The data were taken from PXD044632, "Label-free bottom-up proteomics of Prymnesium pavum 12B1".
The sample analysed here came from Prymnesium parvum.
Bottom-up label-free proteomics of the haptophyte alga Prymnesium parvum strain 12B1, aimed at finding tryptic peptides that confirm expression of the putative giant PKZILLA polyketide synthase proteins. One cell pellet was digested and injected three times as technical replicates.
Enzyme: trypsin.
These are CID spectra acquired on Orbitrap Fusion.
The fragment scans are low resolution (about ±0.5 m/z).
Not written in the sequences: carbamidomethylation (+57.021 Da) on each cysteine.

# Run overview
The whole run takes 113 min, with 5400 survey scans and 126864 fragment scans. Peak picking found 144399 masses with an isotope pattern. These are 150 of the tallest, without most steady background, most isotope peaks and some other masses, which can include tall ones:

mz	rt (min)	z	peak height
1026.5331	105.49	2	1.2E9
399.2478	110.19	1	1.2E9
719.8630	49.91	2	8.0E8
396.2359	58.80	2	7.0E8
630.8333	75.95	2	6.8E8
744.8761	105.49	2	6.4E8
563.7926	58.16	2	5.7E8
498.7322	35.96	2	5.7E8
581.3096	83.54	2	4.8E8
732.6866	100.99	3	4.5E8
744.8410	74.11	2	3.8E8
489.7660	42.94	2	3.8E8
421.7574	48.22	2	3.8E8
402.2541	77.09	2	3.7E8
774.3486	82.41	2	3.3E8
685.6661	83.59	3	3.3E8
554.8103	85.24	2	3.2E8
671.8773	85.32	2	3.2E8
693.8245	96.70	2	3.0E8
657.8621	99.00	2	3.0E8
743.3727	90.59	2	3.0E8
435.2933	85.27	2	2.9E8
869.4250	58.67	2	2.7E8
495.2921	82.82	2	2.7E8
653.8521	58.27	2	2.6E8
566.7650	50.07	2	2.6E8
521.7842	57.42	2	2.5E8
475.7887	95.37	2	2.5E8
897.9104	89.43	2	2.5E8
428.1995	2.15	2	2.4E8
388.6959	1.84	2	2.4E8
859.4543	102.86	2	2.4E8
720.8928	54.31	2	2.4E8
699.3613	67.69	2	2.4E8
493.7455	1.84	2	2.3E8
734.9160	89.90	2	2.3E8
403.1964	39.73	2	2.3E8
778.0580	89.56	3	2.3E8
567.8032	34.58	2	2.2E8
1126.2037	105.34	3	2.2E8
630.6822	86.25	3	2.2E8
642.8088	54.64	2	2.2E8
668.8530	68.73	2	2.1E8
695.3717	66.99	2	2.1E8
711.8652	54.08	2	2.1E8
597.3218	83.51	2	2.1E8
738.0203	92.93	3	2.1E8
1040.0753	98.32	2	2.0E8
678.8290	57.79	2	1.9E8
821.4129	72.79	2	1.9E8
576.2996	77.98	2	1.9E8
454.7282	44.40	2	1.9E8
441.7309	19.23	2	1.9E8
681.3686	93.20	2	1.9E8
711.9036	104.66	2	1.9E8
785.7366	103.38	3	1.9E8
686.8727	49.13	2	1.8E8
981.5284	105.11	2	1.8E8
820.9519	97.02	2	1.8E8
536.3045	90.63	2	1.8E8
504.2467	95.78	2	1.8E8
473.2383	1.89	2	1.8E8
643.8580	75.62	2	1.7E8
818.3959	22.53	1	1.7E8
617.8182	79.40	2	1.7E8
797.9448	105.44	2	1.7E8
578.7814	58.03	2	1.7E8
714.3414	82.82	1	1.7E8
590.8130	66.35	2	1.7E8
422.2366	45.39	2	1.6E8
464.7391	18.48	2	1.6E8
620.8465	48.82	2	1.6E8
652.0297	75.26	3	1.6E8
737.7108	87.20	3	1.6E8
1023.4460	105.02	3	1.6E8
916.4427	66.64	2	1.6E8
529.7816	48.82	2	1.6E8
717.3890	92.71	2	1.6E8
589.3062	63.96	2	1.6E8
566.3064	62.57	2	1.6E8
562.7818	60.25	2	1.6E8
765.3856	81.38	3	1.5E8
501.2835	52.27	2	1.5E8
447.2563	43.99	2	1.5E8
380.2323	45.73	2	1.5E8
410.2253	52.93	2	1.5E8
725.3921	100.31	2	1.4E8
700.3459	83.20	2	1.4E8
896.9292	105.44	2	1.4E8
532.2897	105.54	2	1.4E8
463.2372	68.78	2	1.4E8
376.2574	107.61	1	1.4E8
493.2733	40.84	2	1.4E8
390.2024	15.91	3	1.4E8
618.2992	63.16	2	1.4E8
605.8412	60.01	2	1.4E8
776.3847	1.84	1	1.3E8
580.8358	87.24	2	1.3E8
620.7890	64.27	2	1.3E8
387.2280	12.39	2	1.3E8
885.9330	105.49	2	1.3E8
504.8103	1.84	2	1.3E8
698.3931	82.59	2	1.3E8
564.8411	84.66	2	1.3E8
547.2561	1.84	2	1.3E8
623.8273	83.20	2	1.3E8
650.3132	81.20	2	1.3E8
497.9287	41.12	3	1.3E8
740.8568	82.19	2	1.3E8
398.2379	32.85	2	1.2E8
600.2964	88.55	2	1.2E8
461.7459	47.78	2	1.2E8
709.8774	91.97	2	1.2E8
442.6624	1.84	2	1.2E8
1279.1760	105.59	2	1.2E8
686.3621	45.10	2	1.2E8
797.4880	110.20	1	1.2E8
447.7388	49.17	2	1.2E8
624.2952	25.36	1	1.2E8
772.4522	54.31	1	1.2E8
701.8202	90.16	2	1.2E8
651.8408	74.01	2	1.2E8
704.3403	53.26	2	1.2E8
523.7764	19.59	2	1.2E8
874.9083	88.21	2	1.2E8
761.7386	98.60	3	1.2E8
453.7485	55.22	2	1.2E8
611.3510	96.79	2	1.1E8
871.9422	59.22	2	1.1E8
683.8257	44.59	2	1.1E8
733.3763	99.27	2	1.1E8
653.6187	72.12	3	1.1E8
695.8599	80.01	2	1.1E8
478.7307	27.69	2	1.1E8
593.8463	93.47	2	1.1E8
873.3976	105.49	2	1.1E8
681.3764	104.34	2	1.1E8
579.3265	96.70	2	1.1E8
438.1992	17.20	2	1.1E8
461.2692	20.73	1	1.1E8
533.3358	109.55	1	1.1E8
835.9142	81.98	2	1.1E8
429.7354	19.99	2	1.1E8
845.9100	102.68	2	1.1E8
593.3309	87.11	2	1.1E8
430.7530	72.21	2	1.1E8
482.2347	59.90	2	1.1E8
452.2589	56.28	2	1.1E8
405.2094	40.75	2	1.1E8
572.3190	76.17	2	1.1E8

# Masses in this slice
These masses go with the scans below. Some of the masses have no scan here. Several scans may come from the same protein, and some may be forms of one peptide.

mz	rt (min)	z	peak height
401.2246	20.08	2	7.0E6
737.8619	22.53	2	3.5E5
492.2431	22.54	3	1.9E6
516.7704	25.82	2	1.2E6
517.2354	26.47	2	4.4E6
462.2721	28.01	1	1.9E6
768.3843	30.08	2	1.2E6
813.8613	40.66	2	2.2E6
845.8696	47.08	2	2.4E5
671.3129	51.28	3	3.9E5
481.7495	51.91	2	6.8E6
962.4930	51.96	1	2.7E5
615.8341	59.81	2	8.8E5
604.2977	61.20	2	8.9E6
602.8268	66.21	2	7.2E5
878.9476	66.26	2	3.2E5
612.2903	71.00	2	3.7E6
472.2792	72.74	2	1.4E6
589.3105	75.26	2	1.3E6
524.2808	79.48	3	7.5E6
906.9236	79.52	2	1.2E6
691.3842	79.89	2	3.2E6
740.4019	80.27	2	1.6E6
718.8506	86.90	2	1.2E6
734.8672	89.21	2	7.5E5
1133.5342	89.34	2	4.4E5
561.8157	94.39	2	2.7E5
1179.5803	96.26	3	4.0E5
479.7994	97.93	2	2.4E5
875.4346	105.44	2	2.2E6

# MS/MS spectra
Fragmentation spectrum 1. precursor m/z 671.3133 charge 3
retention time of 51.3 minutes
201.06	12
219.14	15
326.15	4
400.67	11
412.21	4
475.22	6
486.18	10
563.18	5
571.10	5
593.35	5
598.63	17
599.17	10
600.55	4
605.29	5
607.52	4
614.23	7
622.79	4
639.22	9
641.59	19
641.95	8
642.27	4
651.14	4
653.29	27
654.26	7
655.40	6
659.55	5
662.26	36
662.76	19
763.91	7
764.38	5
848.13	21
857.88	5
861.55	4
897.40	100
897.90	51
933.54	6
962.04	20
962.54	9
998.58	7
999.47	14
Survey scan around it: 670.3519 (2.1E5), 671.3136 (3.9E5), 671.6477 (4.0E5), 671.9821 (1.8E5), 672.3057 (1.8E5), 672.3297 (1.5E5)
Best match: HHEAPVEPVEAQSDPAVEA (firm, 99%)
Ion assignments: 201.06 [y2-H2O], 219.14 [y2], 400.67 [b7++], 475.22 [b4], 486.18 [y5], 598.63 [b11++ or b17+++], 641.95 [b18+++], 653.29 [b6-H2O], 654.26 [b6-H2O M+1], 662.76 [b12++], 763.91 [b14++], 848.13 [b16++], 897.90 [b17++], 962.04 [b18++], 999.47 [y10-NH3]

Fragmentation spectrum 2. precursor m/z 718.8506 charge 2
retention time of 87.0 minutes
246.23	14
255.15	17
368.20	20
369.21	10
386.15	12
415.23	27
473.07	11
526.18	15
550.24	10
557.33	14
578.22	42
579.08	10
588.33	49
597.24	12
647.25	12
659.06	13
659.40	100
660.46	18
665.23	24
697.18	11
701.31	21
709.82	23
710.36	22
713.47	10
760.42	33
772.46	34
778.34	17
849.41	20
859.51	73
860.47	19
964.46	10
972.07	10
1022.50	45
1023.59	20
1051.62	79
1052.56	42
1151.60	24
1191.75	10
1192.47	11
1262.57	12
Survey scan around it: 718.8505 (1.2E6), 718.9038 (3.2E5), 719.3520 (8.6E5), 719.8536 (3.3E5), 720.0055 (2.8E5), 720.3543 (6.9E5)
Best match: [Acetyl]-M[Oxidation]AM[Oxidation]VVTAWAGVAR (speculative, 30%) or anything else (fair, 70%)
Ion assignments: 246.23 [y2], 473.07 [y5], 578.22 [a5], 588.33 [b5-H2O], 659.40 [y6], 660.46 [y6 M+1], 709.82 [parent-H2O++], 713.47 [y7-NH3], 760.42 [b7-H2O], 778.34 [b7], 964.46 [b8], 1191.75 [b11], 1262.57 [b12]

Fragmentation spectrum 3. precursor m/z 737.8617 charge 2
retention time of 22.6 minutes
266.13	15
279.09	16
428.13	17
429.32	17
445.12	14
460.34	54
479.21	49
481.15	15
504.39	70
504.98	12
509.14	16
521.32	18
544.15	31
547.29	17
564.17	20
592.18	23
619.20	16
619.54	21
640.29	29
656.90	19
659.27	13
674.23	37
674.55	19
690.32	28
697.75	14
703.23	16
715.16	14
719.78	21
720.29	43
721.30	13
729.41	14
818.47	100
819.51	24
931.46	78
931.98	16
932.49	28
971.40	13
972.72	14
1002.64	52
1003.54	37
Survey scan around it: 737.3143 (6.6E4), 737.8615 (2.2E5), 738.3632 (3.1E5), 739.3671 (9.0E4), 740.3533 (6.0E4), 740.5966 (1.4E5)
Best match: GSNDVALQADGSGKR (good, 90%)
Ion assignments: 429.32 [y4-H2O], 445.12 [a5], 504.39 [y5], 544.15 [b6], 619.54 [y6], 640.29 [b7-NH3], 690.32 [y7], 818.47 [y8], 819.51 [y8 M+1], 931.46 [y9], 971.40 [b10], 1002.64 [y10], 1003.54 [y10 M+1]

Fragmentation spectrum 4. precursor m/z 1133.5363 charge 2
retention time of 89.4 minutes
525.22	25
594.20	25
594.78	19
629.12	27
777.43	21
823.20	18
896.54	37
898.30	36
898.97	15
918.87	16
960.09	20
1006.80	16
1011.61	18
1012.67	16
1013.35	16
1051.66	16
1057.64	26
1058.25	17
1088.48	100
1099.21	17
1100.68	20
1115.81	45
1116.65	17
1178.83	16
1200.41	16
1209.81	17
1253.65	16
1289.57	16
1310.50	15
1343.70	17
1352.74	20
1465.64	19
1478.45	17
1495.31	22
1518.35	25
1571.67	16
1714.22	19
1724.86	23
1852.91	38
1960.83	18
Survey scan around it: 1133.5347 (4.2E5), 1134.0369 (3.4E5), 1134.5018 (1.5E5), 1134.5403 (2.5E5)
Best match: GGWIQSGDIVNQDGSGGISAYGK (good, 90%)
Ion assignments: 525.22 [y5 or b5-NH3], 629.12 [b6], 896.54 [y10], 1011.61 [y11], 1013.35 [b10], 1253.65 [y13], 1352.74 [y14], 1465.64 [y15], 1571.67 [b16], 1724.86 [y18], 1852.91 [y19]

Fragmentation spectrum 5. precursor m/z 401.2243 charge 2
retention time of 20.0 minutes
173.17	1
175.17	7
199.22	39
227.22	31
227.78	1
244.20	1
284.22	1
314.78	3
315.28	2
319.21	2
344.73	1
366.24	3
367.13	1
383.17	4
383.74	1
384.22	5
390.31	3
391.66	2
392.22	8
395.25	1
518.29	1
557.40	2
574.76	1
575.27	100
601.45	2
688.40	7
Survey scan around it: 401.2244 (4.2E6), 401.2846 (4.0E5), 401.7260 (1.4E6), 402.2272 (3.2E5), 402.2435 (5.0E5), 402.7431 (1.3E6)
Best match: LLGQAGDK (firm, 99%)
Ion assignments: 199.22 [a2], 227.22 [b2], 319.21 [y3], 384.22 [a4], 390.31 [y4], 392.22 [parent-H2O++], 575.27 [y6], 688.40 [y7]

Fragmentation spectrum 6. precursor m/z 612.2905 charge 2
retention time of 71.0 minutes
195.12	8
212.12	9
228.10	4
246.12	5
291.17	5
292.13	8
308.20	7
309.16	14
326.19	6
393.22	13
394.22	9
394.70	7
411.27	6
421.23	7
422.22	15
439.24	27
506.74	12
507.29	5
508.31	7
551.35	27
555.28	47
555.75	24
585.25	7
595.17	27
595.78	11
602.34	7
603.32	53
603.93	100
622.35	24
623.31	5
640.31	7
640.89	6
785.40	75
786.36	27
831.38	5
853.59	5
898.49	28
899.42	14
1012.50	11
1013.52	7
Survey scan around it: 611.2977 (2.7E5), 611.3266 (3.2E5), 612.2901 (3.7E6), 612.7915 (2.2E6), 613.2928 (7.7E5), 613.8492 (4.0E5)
Best match: NPNLYNDFAR (firm, 99%)
Ion assignments: 195.12 [b2-NH3], 212.12 [b2], 228.10 [y2-H2O], 246.12 [y2], 308.20 [b3-H2O], 309.16 [b3-NH3], 326.19 [b3], 393.22 [y3], 411.27 [a4], 421.23 [b4-H2O], 422.22 [b4-NH3], 439.24 [b4], 506.74 [y8++], 508.31 [y4], 555.28 [y9++], 585.25 [b5-NH3], 602.34 [b5], 603.32 [parent-H2O++], 622.35 [y5], 623.31 [y5 M+1], 785.40 [y6], 786.36 [y6 M+1], 831.38 [b7], 898.49 [y7], 899.42 [y7 M+1], 1012.50 [y8], 1013.52 [y8 M+1]

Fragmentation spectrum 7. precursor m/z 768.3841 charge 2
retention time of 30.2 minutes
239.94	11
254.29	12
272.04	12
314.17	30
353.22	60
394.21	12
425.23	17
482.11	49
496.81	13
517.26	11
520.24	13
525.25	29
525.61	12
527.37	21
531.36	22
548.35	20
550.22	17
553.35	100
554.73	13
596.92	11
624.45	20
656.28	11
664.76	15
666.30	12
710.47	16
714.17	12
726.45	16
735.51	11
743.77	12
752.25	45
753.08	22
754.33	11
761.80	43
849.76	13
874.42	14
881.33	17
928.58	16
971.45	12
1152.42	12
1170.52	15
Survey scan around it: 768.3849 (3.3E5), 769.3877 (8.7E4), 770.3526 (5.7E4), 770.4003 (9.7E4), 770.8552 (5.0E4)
Best match: no reliable match

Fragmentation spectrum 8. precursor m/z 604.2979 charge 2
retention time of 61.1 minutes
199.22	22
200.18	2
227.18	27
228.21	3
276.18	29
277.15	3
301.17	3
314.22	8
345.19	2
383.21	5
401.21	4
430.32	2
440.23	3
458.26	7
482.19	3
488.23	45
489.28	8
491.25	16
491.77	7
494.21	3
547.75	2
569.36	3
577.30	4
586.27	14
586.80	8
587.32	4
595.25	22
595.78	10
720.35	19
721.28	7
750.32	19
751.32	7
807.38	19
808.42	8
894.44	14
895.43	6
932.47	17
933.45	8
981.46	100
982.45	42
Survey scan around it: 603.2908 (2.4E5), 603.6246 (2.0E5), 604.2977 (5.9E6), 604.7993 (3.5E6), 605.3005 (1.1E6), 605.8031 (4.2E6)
Best match: LISSGFDPDTR (firm, 99%)
Ion assignments: 199.22 [a2], 227.18 [b2], 276.18 [y2], 314.22 [b3], 383.21 [b4-H2O], 401.21 [b4], 430.32 [a5], 440.23 [b5-H2O], 458.26 [b5], 482.19 [y9-H2O++], 488.23 [y4], 489.28 [y4 M+1], 491.25 [y9++], 547.75 [y10++], 577.30 [a6], 586.27 [y5-NH3], 595.25 [parent-H2O++], 720.35 [b7], 721.28 [b7 M+1], 750.32 [y6], 751.32 [y6 M+1], 807.38 [y7], 808.42 [y7 M+1], 894.44 [y8], 895.43 [y8 M+1], 932.47 [b9], 933.45 [b9 M+1], 981.46 [y9], 982.45 [y9 M+1]

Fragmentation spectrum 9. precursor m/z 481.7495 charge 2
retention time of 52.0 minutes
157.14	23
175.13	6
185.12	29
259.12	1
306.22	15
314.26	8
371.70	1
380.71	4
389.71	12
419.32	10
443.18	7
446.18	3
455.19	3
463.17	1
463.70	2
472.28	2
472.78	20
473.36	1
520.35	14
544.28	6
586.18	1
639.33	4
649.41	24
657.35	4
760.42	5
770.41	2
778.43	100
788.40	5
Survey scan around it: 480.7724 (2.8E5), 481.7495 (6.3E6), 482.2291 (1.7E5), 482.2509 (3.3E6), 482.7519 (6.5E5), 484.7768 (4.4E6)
Best match: AIEETIMR (firm, 99%)
Ion assignments: 157.14 [a2 or y1-H2O], 175.13 [y1], 185.12 [b2], 306.22 [y2], 314.26 [b3], 380.71 [y6-H2O++], 389.71 [y6++], 419.32 [y3], 443.18 [b4], 446.18 [y7++], 472.78 [parent-H2O++], 520.35 [y4], 544.28 [b5], 639.33 [b6-H2O], 649.41 [y5], 657.35 [b6], 770.41 [b7-H2O], 778.43 [y6], 788.40 [b7]

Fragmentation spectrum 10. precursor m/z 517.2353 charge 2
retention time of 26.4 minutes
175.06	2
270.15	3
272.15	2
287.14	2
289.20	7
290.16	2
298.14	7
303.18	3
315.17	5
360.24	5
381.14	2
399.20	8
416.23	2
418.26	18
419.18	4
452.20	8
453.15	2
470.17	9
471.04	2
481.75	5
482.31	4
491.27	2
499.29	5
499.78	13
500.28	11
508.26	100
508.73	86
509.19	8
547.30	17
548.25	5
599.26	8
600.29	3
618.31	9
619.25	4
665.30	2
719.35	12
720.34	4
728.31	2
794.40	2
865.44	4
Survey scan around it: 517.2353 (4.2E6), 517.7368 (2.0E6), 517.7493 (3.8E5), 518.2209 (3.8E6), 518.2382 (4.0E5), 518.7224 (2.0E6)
Best match: QWTAEENR (firm, 99%)
Ion assignments: 175.06 [y1], 272.15 [y2-NH3], 287.14 [a2], 289.20 [y2], 298.14 [b2-NH3], 315.17 [b2], 360.24 [y6++], 399.20 [b3-NH3], 416.23 [b3], 418.26 [y3], 419.18 [y3 M+1], 470.17 [b4-NH3], 471.04 [b4-NH3 M+1], 508.26 [parent-H2O++], 547.30 [y4], 548.25 [y4 M+1], 599.26 [b5-NH3], 618.31 [y5], 619.25 [y5 M+1], 719.35 [y6], 720.34 [y6 M+1], 728.31 [b6-NH3]

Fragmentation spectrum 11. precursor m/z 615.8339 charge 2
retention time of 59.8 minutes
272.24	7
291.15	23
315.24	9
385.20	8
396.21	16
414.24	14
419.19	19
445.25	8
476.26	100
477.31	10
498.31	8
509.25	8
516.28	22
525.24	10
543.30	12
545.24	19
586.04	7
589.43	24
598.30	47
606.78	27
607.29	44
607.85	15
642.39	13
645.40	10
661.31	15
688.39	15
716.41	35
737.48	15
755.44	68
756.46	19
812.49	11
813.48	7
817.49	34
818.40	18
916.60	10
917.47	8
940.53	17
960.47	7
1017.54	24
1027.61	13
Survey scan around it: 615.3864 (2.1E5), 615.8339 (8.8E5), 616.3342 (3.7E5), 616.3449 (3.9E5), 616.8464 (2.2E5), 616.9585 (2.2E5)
Best match: GGVTVEVLGQSGK (firm, 99%)
Ion assignments: 291.15 [y3], 315.24 [b4], 396.21 [b5-H2O], 414.24 [b5], 419.19 [y4], 476.26 [y5], 477.31 [y5 M+1], 509.25 [y10++], 525.24 [b6-H2O], 543.30 [b6], 589.43 [y6], 606.78 [parent-H2O++], 642.39 [b7], 688.39 [y7], 737.48 [b8-H2O], 755.44 [b8], 756.46 [b8 M+1], 812.49 [b9], 817.49 [y8], 818.40 [y8 M+1], 916.60 [y9], 917.47 [y9 M+1], 940.53 [b10], 1017.54 [y10], 1027.61 [b11]

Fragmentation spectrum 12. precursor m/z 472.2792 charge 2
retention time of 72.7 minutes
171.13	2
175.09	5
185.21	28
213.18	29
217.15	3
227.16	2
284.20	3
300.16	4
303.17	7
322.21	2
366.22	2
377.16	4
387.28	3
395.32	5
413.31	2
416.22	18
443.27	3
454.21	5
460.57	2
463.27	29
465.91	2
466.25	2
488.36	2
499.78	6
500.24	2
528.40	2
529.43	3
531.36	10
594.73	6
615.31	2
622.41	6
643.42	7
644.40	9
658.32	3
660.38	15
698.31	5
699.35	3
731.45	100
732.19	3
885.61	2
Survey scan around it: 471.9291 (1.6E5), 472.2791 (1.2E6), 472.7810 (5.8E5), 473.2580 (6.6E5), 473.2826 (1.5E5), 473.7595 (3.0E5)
Best match: LVSLDQLR (firm, 99%)
Ion assignments: 175.09 [y1], 185.21 [a2], 213.18 [b2], 300.16 [b3], 366.22 [y6++], 395.32 [b4-H2O], 413.31 [b4], 416.22 [y3], 463.27 [parent-H2O++], 528.40 [b5], 531.36 [y4], 644.40 [y5], 731.45 [y6]

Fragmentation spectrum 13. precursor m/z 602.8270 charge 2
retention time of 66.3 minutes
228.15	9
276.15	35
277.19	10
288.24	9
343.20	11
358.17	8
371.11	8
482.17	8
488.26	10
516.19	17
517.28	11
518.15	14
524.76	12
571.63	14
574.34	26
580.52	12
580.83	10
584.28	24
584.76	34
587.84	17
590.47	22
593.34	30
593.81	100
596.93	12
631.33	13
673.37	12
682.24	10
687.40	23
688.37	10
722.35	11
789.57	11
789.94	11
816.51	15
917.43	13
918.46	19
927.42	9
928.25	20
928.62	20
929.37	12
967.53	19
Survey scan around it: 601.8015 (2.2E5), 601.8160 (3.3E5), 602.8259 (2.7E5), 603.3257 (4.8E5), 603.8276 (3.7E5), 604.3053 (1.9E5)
Best match: STSLELGTQLR (firm, 99%)
Ion assignments: 276.15 [b3], 288.24 [y2], 371.11 [b4-H2O], 517.28 [y4], 518.15 [b5], 574.34 [y5], 593.81 [parent-H2O++], 631.33 [b6], 687.40 [y6], 816.51 [y7], 917.43 [b9]

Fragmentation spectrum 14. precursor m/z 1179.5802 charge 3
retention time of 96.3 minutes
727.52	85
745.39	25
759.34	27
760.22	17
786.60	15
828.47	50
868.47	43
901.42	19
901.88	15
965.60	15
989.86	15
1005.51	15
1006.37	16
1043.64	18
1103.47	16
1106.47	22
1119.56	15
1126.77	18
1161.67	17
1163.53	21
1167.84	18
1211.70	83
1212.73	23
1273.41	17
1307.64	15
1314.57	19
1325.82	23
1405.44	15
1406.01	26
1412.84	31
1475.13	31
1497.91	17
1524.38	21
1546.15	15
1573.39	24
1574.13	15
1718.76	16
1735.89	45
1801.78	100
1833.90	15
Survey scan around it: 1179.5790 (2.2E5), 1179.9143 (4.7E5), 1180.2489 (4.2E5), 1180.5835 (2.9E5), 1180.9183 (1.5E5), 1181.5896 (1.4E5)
Best match: NYNPVSTSAGM[Oxidation]GHLEAGVPILSNPASQTPALDVGR (good, 90%)
Ion assignments: 727.52 [y7], 759.34 [b7-NH3], 760.22 [b7-NH3 M+1], 828.47 [y8], 868.47 [y17++], 901.42 [b18++], 1006.37 [b20++], 1043.64 [y10], 1103.47 [y22++], 1106.47 [b22++], 1163.53 [b23++ or y23-NH3++], 1211.70 [y12], 1212.73 [y12 M+1], 1314.57 [b13-H2O], 1325.82 [y13], 1406.01 [b28++], 1412.84 [y14], 1475.13 [y30++], 1546.15 [b31++], 1573.39 [y32++], 1735.89 [y17], 1801.78 [b18]

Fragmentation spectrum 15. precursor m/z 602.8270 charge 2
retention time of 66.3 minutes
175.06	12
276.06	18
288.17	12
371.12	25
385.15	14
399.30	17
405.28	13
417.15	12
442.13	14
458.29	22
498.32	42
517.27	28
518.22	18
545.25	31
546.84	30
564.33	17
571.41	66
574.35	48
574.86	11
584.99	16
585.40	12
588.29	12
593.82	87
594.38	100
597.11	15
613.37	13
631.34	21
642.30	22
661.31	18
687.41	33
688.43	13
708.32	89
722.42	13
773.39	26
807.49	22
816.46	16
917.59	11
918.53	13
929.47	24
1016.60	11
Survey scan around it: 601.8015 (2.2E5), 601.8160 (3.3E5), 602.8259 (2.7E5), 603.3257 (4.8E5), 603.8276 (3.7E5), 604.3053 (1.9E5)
Same precursor as scan 13 and at about the same time. Shared peaks include scan 13's b3, b6, b9, y2, y4, y5, y6 and y7.
Best match: STSLELGTQLR (firm, 99%)
Ion assignments: 175.06 [y1], 276.06 [b3], 288.17 [y2], 371.12 [b4-H2O], 399.30 [y3-NH3], 517.27 [y4], 574.35 [y5], 593.82 [parent-H2O++], 613.37 [b6-H2O], 631.34 [b6], 687.41 [y6], 816.46 [y7], 917.59 [b9], 929.47 [y8], 1016.60 [y9]

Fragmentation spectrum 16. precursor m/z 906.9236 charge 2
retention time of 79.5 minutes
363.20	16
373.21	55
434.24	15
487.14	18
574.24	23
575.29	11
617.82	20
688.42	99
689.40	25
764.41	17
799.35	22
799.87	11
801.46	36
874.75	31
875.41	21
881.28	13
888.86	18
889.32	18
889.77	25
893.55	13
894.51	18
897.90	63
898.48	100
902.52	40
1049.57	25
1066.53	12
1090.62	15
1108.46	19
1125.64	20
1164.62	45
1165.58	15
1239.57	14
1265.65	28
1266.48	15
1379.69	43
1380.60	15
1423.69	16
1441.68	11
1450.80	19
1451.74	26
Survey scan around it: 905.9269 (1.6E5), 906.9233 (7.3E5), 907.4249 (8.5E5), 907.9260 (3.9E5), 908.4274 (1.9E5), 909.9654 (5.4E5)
Best match: NTFANTDFTINSNPTR (firm, 99%)
Ion assignments: 363.20 [b3], 373.21 [y3], 434.24 [b4], 574.24 [y5], 575.29 [y5 M+1], 688.42 [y6], 689.40 [y6 M+1], 764.41 [b7], 799.35 [y14++], 801.46 [y7], 897.90 [parent-H2O++], 902.52 [y8], 1049.57 [y9], 1108.46 [b10-NH3], 1125.64 [b10], 1164.62 [y10], 1165.58 [y10 M+1], 1239.57 [b11], 1265.65 [y11], 1266.48 [y11 M+1], 1379.69 [y12], 1380.60 [y12 M+1], 1423.69 [b13-NH3], 1450.80 [y13]

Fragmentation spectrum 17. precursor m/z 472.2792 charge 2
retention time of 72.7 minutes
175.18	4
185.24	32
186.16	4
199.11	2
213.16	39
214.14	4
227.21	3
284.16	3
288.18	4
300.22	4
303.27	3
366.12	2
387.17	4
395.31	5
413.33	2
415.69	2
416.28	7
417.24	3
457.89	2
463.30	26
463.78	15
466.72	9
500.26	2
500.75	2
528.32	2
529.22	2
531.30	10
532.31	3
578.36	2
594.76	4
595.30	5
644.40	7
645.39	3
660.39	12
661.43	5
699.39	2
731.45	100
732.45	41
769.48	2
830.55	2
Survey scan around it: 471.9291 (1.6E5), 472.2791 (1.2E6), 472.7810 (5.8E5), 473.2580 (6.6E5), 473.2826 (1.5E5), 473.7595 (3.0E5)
The same precursor as scan 12 and at about the same time. Recurring here: scan 12's b3, b4, b5, y1, y3, y4, y5 and y6.
Best match: LVSLDQLR (firm, 99%)
Ion assignments: 175.18 [y1], 185.24 [a2], 213.16 [b2], 288.18 [y2], 300.22 [b3], 395.31 [b4-H2O], 413.33 [b4], 416.28 [y3], 463.30 [parent-H2O++], 528.32 [b5], 531.30 [y4], 532.31 [y4 M+1], 644.40 [y5], 645.39 [y5 M+1], 731.45 [y6], 732.45 [y6 M+1], 769.48 [b7], 830.55 [y7]

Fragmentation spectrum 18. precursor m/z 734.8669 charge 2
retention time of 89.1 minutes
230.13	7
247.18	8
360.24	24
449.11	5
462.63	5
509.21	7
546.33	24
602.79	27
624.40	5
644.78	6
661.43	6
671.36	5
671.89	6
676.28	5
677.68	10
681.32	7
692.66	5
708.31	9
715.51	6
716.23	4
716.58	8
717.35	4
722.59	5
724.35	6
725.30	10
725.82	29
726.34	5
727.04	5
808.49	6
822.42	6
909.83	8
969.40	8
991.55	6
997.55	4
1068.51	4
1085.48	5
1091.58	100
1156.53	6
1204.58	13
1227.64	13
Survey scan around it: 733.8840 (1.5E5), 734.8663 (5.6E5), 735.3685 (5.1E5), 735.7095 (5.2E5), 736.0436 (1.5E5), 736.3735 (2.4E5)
Best match: YTLPADAIDFNTK (firm, 99%)
Ion assignments: 230.13 [y2-H2O], 247.18 [b2-H2O], 360.24 [b3-H2O], 509.21 [y4], 546.33 [b5], 602.79 [y11++], 624.40 [y5], 661.43 [b6], 725.82 [parent-H2O++], 808.49 [y7], 1091.58 [y10], 1204.58 [y11 or b11-NH3]

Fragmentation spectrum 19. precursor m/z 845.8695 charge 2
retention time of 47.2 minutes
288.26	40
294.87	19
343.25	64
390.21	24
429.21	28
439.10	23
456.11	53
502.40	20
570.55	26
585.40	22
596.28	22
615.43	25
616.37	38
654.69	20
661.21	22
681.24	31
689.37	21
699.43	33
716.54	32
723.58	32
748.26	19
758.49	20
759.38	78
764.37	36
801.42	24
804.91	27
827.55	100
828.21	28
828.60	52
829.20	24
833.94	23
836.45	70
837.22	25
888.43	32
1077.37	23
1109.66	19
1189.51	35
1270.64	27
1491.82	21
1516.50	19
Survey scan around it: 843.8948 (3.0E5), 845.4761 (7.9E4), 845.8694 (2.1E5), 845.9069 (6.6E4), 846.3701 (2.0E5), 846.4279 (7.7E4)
Best match: AQEEEESEEQVDLR (firm, 99%)
Ion assignments: 288.26 [y2], 502.40 [y4], 699.43 [b6-NH3], 716.54 [b6], 759.38 [y6], 801.42 [y13-H2O++], 836.45 [parent-H2O++], 888.43 [y7], 1189.51 [b10], 1270.64 [b11-H2O], 1491.82 [y12], 1516.50 [b13]

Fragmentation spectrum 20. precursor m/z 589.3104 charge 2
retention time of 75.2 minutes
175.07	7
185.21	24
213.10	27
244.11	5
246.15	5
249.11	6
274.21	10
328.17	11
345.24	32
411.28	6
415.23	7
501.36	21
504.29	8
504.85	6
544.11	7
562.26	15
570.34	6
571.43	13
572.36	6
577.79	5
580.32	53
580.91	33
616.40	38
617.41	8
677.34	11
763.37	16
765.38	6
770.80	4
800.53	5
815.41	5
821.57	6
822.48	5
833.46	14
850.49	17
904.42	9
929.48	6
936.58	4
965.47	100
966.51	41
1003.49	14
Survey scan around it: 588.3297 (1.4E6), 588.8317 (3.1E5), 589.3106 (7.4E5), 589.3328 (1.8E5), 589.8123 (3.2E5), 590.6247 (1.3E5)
Best match: LVDSFDGVAVR (firm, 99%)
Ion assignments: 175.07 [y1], 185.21 [a2], 213.10 [b2], 274.21 [y2], 328.17 [b3], 345.24 [y3], 415.23 [b4], 501.36 [y5], 562.26 [b5], 580.32 [parent-H2O++], 616.40 [y6], 617.41 [y6 M+1], 677.34 [b6], 763.37 [y7], 815.41 [b8-H2O], 833.46 [b8 or y8-NH3], 850.49 [y8], 904.42 [b9], 965.47 [y9], 966.51 [y9 M+1], 1003.49 [b10]

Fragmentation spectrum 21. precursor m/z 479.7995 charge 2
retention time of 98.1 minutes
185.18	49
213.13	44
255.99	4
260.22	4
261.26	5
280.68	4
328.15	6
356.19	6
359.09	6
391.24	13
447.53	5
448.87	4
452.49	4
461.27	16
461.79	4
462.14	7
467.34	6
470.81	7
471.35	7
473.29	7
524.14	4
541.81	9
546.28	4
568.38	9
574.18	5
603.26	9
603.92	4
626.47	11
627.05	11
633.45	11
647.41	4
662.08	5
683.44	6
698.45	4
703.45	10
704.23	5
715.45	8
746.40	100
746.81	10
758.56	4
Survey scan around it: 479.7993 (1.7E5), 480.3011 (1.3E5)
Best match: LVLELFPK (good, 90%)
Ion assignments: 185.18 [a2], 213.13 [b2], 391.24 [y3], 470.81 [parent-H2O++], 568.38 [b5], 633.45 [y5], 715.45 [b6], 746.40 [y6]

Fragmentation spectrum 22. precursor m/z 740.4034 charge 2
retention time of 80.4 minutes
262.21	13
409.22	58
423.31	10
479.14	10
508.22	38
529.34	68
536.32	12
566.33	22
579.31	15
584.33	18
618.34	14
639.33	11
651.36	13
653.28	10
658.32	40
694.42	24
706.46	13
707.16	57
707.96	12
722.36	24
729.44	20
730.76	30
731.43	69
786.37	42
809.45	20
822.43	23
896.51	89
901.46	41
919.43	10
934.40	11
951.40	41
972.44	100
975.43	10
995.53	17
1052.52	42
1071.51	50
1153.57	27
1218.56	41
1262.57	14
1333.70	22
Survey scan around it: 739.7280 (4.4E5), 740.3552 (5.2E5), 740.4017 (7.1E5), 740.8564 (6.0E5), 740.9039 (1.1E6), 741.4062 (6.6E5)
Best match: LAAATGVSASDLYIK (firm, 99%)
Ion assignments: 423.31 [y3], 536.32 [y4], 566.33 [b7-H2O], 584.33 [b7], 639.33 [y13-H2O++], 651.36 [y5], 653.28 [b8-H2O], 731.43 [parent-H2O++], 809.45 [y7], 896.51 [y8], 995.53 [y9], 1052.52 [y10], 1153.57 [y11], 1333.70 [b14]

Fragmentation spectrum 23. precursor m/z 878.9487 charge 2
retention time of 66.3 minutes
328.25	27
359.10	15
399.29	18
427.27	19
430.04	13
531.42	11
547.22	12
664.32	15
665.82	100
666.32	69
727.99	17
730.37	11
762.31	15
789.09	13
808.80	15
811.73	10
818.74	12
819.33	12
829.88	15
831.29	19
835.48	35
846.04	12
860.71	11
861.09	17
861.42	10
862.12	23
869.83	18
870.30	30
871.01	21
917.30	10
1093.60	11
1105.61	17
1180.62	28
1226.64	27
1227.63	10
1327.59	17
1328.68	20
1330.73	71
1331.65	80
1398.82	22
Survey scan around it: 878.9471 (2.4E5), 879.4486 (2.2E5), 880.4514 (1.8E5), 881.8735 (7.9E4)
Best match: LDVVPGAGQQQYAAPSR (good, 90%)
Ion assignments: 328.25 [b3], 359.10 [y3], 399.29 [a4], 427.27 [b4], 430.04 [y4], 664.32 [y6], 665.82 [y13++], 819.33 [b9-H2O], 870.30 [parent-H2O++], 1093.60 [b11], 1105.61 [y10], 1327.59 [b13], 1330.73 [y13], 1398.82 [b14]

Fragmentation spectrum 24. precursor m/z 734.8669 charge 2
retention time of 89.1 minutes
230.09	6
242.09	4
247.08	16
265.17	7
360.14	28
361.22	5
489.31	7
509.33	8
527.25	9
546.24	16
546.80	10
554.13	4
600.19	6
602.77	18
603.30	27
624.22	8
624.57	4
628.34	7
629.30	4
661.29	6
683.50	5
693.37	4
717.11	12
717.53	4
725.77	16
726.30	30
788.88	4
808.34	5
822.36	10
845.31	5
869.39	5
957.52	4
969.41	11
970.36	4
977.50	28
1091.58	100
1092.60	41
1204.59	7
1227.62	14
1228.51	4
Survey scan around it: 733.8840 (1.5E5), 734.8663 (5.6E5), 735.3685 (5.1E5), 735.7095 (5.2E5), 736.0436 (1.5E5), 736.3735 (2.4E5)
The same precursor as scan 18 and at about the same time. The peaks in common include that scan's b5, b6, y4, y5, y7 and y10.
Best match: YTLPADAIDFNTK (firm, 99%)
Ion assignments: 230.09 [y2-H2O], 247.08 [b2-H2O], 265.17 [b2], 360.14 [b3-H2O], 361.22 [b3-H2O M+1], 509.33 [y4], 546.24 [b5], 603.30 [y11++], 624.22 [y5], 661.29 [b6], 725.77 [parent-H2O++], 808.34 [y7], 845.31 [b8], 977.50 [y9-NH3], 1091.58 [y10], 1092.60 [y10 M+1]

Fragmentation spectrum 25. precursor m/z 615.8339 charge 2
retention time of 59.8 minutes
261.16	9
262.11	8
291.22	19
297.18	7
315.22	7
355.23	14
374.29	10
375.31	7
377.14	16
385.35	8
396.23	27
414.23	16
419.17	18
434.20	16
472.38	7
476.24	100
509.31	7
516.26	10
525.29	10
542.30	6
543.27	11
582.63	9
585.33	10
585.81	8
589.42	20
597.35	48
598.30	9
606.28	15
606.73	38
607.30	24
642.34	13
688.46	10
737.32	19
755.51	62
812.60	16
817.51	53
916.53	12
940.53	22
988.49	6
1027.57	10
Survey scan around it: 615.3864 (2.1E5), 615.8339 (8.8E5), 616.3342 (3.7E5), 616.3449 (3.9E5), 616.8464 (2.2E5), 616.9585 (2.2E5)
The same precursor as scan 11 and at about the same time. Recurring here: scan 11's y3, y4, y5, y6, y7, y8, y9 and y10++.
Best match: GGVTVEVLGQSGK (firm, 99%)
Ion assignments: 291.22 [y3], 297.18 [b4-H2O], 315.22 [b4], 396.23 [b5-H2O], 414.23 [b5], 419.17 [y4], 476.24 [y5], 509.31 [y10++], 525.29 [b6-H2O], 543.27 [b6], 589.42 [y6], 606.73 [parent-H2O++], 642.34 [b7], 688.46 [y7], 755.51 [b8], 812.60 [b9], 817.51 [y8], 916.53 [y9], 940.53 [b10], 1027.57 [b11]

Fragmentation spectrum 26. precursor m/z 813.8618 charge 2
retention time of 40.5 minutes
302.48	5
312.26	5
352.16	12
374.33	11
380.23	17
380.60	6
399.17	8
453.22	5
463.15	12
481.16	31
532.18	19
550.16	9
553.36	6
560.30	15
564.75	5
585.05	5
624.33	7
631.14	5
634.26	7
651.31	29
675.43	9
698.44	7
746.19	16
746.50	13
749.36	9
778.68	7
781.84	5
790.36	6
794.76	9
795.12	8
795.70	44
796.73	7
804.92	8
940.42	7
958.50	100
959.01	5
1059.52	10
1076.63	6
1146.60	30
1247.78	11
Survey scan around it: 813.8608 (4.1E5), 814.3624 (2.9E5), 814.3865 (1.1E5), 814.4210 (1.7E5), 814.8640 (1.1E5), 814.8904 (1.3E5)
Best match: [Acetyl]-SSYTSTPDADADARK (firm, 99%)
Ion assignments: 352.16 [a3], 374.33 [y3], 380.23 [b3], 453.22 [a4], 463.15 [b4-H2O], 481.16 [b4], 550.16 [b5-H2O], 560.30 [y5], 624.33 [y12++], 651.31 [b6-H2O], 675.43 [y6], 746.50 [y7], 749.36 [y14++ or b7-NH3], 804.92 [parent-H2O++], 940.42 [y9-H2O], 958.50 [y9], 1059.52 [y10], 1146.60 [y11], 1247.78 [y12]

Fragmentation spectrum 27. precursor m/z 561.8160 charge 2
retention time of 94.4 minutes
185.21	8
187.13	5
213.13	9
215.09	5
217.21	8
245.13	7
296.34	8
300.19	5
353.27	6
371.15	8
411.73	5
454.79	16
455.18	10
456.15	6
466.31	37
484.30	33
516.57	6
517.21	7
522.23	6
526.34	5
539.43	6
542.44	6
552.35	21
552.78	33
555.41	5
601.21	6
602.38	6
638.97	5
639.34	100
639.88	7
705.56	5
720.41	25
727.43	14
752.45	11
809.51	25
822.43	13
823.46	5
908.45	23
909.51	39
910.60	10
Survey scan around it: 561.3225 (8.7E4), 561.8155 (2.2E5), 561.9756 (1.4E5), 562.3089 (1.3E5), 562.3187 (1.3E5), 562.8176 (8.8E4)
Best match: LTVGLPFYGR (firm, 99%)
Ion assignments: 187.13 [a2], 296.34 [b3-H2O], 353.27 [b4-H2O], 371.15 [b4], 454.79 [y8++], 466.31 [b5-H2O], 484.30 [b5], 552.78 [parent-H2O++], 639.34 [y5], 752.45 [y6], 809.51 [y7], 908.45 [y8]

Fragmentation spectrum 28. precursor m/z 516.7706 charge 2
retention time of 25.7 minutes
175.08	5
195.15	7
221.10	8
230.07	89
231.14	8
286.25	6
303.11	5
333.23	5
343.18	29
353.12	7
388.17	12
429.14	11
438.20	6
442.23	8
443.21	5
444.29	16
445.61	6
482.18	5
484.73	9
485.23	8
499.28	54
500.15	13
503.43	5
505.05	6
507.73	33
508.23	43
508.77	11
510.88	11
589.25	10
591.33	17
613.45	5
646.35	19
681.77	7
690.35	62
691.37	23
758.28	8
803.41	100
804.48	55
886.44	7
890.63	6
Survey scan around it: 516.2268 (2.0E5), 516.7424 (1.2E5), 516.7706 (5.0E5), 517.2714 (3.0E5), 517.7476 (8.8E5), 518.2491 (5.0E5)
Best match: TQIVM[Oxidation]PAEK (firm, 99%)
Ion assignments: 230.07 [b2], 343.18 [b3], 442.23 [b4], 444.29 [y4], 508.23 [parent-H2O++], 589.25 [b5], 591.33 [y5], 690.35 [y6], 691.37 [y6 M+1], 803.41 [y7], 804.48 [y7 M+1], 886.44 [b8]

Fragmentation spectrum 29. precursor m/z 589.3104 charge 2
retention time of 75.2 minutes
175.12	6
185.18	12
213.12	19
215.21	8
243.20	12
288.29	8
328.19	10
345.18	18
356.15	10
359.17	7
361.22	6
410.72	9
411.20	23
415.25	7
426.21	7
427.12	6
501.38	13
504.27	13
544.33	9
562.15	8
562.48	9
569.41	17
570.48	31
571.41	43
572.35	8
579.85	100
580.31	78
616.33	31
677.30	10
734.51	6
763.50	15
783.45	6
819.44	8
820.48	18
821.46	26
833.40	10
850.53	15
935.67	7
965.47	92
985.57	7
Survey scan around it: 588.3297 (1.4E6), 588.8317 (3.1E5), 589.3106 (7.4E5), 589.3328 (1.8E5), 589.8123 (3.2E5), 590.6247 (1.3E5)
The same precursor as scan 20 and at about the same time. Shared peaks include that scan's b6, y1, y3, y5, y6, y7, y8 and y9.
Best match: LVDSFDGVAVR (firm, 99%)
Ion assignments: 175.12 [y1], 185.18 [a2], 213.12 [b2], 328.19 [b3], 345.18 [y3], 415.25 [b4], 501.38 [y5], 544.33 [b5-H2O], 562.15 [b5], 579.85 [parent-H2O++], 616.33 [y6], 677.30 [b6], 734.51 [b7], 763.50 [y7], 833.40 [b8], 850.53 [y8], 965.47 [y9], 985.57 [b10-H2O]

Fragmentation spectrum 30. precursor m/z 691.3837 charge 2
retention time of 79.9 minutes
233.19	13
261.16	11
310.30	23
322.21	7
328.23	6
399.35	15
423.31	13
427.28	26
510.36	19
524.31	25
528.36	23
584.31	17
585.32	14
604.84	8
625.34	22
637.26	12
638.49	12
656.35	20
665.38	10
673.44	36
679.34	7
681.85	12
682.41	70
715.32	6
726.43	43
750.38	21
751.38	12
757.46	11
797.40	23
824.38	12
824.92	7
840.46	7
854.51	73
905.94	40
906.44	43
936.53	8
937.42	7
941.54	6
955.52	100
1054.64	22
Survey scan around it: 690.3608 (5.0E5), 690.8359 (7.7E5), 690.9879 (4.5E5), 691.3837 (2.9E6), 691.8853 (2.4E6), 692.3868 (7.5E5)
Best match: LTLVTGATTTTFR (firm, 99%)
Ion assignments: 310.30 [b3-H2O], 322.21 [y2], 328.23 [b3], 399.35 [a4 or y7++], 423.31 [y3], 427.28 [b4], 510.36 [b5-H2O], 524.31 [y4], 528.36 [b5], 584.31 [y11++], 625.34 [y5], 638.49 [b7-H2O], 656.35 [b7], 682.41 [parent-H2O++], 726.43 [y6], 757.46 [b8], 797.40 [y7], 840.46 [b9-H2O], 854.51 [y8], 941.54 [b10-H2O], 955.52 [y9], 1054.64 [y10]

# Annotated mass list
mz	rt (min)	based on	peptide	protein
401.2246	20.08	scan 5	LLGQAGDK	Acyl-[acyl-carrier-protein] desaturase (A0AB34JQP6)
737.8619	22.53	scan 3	GSNDVALQADGSGKR	Uncharacterized protein (A0AB34IN34)
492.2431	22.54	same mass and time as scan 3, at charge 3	GSNDVALQADGSGKR	Uncharacterized protein (A0AB34IN34)
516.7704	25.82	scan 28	TQIVM[Oxidation]PAEK	Acyl-[acyl-carrier-protein] desaturase (A0AB34JQP6)
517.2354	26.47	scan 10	QWTAEENR	Acyl-[acyl-carrier-protein] desaturase (A0AB34JQP6)
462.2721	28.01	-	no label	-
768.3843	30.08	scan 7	no label	-
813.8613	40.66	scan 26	[Acetyl]-SSYTSTPDADADARK	Uncharacterized protein (A0AB34JK58)
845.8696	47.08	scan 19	AQEEEESEEQVDLR	Uncharacterized protein (A0AB34JS94)
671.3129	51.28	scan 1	HHEAPVEPVEAQSDPAVEA	PPIase cyclophilin-type domain-containing protein (A0AB34J6D4)
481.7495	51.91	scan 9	AIEETIMR	Acyl-[acyl-carrier-protein] desaturase (A0AB34JQP6)
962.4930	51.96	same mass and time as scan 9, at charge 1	AIEETIMR	Acyl-[acyl-carrier-protein] desaturase (A0AB34JQP6)
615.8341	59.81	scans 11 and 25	GGVTVEVLGQSGK	Uncharacterized protein (A0AB34IN34)
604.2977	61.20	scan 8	LISSGFDPDTR	Acyl-[acyl-carrier-protein] desaturase (A0AB34JQP6)
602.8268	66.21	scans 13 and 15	STSLELGTQLR	Uncharacterized protein (A0AB34JS94)
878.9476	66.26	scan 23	LDVVPGAGQQQYAAPSR	Uncharacterized protein (A0AB34JS94)
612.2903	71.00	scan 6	NPNLYNDFAR	Acyl-[acyl-carrier-protein] desaturase (A0AB34JQP6)
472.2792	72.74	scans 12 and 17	LVSLDQLR	Uncharacterized protein (A0AB34KBE4)
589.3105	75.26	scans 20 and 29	LVDSFDGVAVR	RCC1-like domain-containing protein (A0AB34K190)
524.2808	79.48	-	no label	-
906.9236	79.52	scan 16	NTFANTDFTINSNPTR	Uncharacterized protein (A0AB34IN34)
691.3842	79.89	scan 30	LTLVTGATTTTFR	Uncharacterized protein (A0AB34JK58)
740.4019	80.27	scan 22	LAAATGVSASDLYIK	Uncharacterized protein (A0AB34IN34)
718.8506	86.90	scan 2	[Acetyl]-M[Oxidation]AM[Oxidation]VVTAWAGVAR (only a guess)	Uncharacterized protein (A0AB34KBE4), if the peptide is right
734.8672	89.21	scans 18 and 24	YTLPADAIDFNTK	Uncharacterized protein (A0AB34IN34)
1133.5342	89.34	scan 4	GGWIQSGDIVNQDGSGGISAYGK	PPIase cyclophilin-type domain-containing protein (A0AB34J6D4)
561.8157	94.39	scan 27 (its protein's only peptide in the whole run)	LTVGLPFYGR	GH18 domain-containing protein (A0AB34IWW0) (rests on one peptide)
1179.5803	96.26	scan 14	NYNPVSTSAGM[Oxidation]GHLEAGVPILSNPASQTPALDVGR	Uncharacterized protein (A0AB34JK58)
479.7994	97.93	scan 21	LVLELFPK	PPIase cyclophilin-type domain-containing protein (A0AB34J6D4)
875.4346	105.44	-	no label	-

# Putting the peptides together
- Scans 1, 4 and 21: 3 peptides of PPIase cyclophilin-type domain-containing protein (AB1Y20_005390, A0AB34J6D4). These scans cover residues 140-147, 186-208 and 368-386 of its 386 residues.
- Scans 3, 11, 16, 18, 22, 24 and 25: 5 peptides of Uncharacterized protein (AB1Y20_013014, A0AB34IN34). These scans cover residues 195-207, 279-293, 573-585, 625-640 and 964-978 of its 1117 residues.
- Scans 5, 6, 8, 9, 10 and 28: 6 peptides of Acyl-[acyl-carrier-protein] desaturase (AB1Y20_017947, A0AB34JQP6). These scans cover residues 179-186, 205-223, 250-257, 302-310 and 316-325 of its 404 residues.
- Scans 13, 15, 19 and 23: 3 peptides of Uncharacterized protein (AB1Y20_018721, A0AB34JS94). These scans cover residues 755-768, 916-926 and 1314-1330 of its 1358 residues.
- Scans 14, 26 and 30: 3 peptides of Uncharacterized protein (AB1Y20_022619, A0AB34JK58). These scans cover residues 2-16, 28-62 and 211-223 of its 252 residues.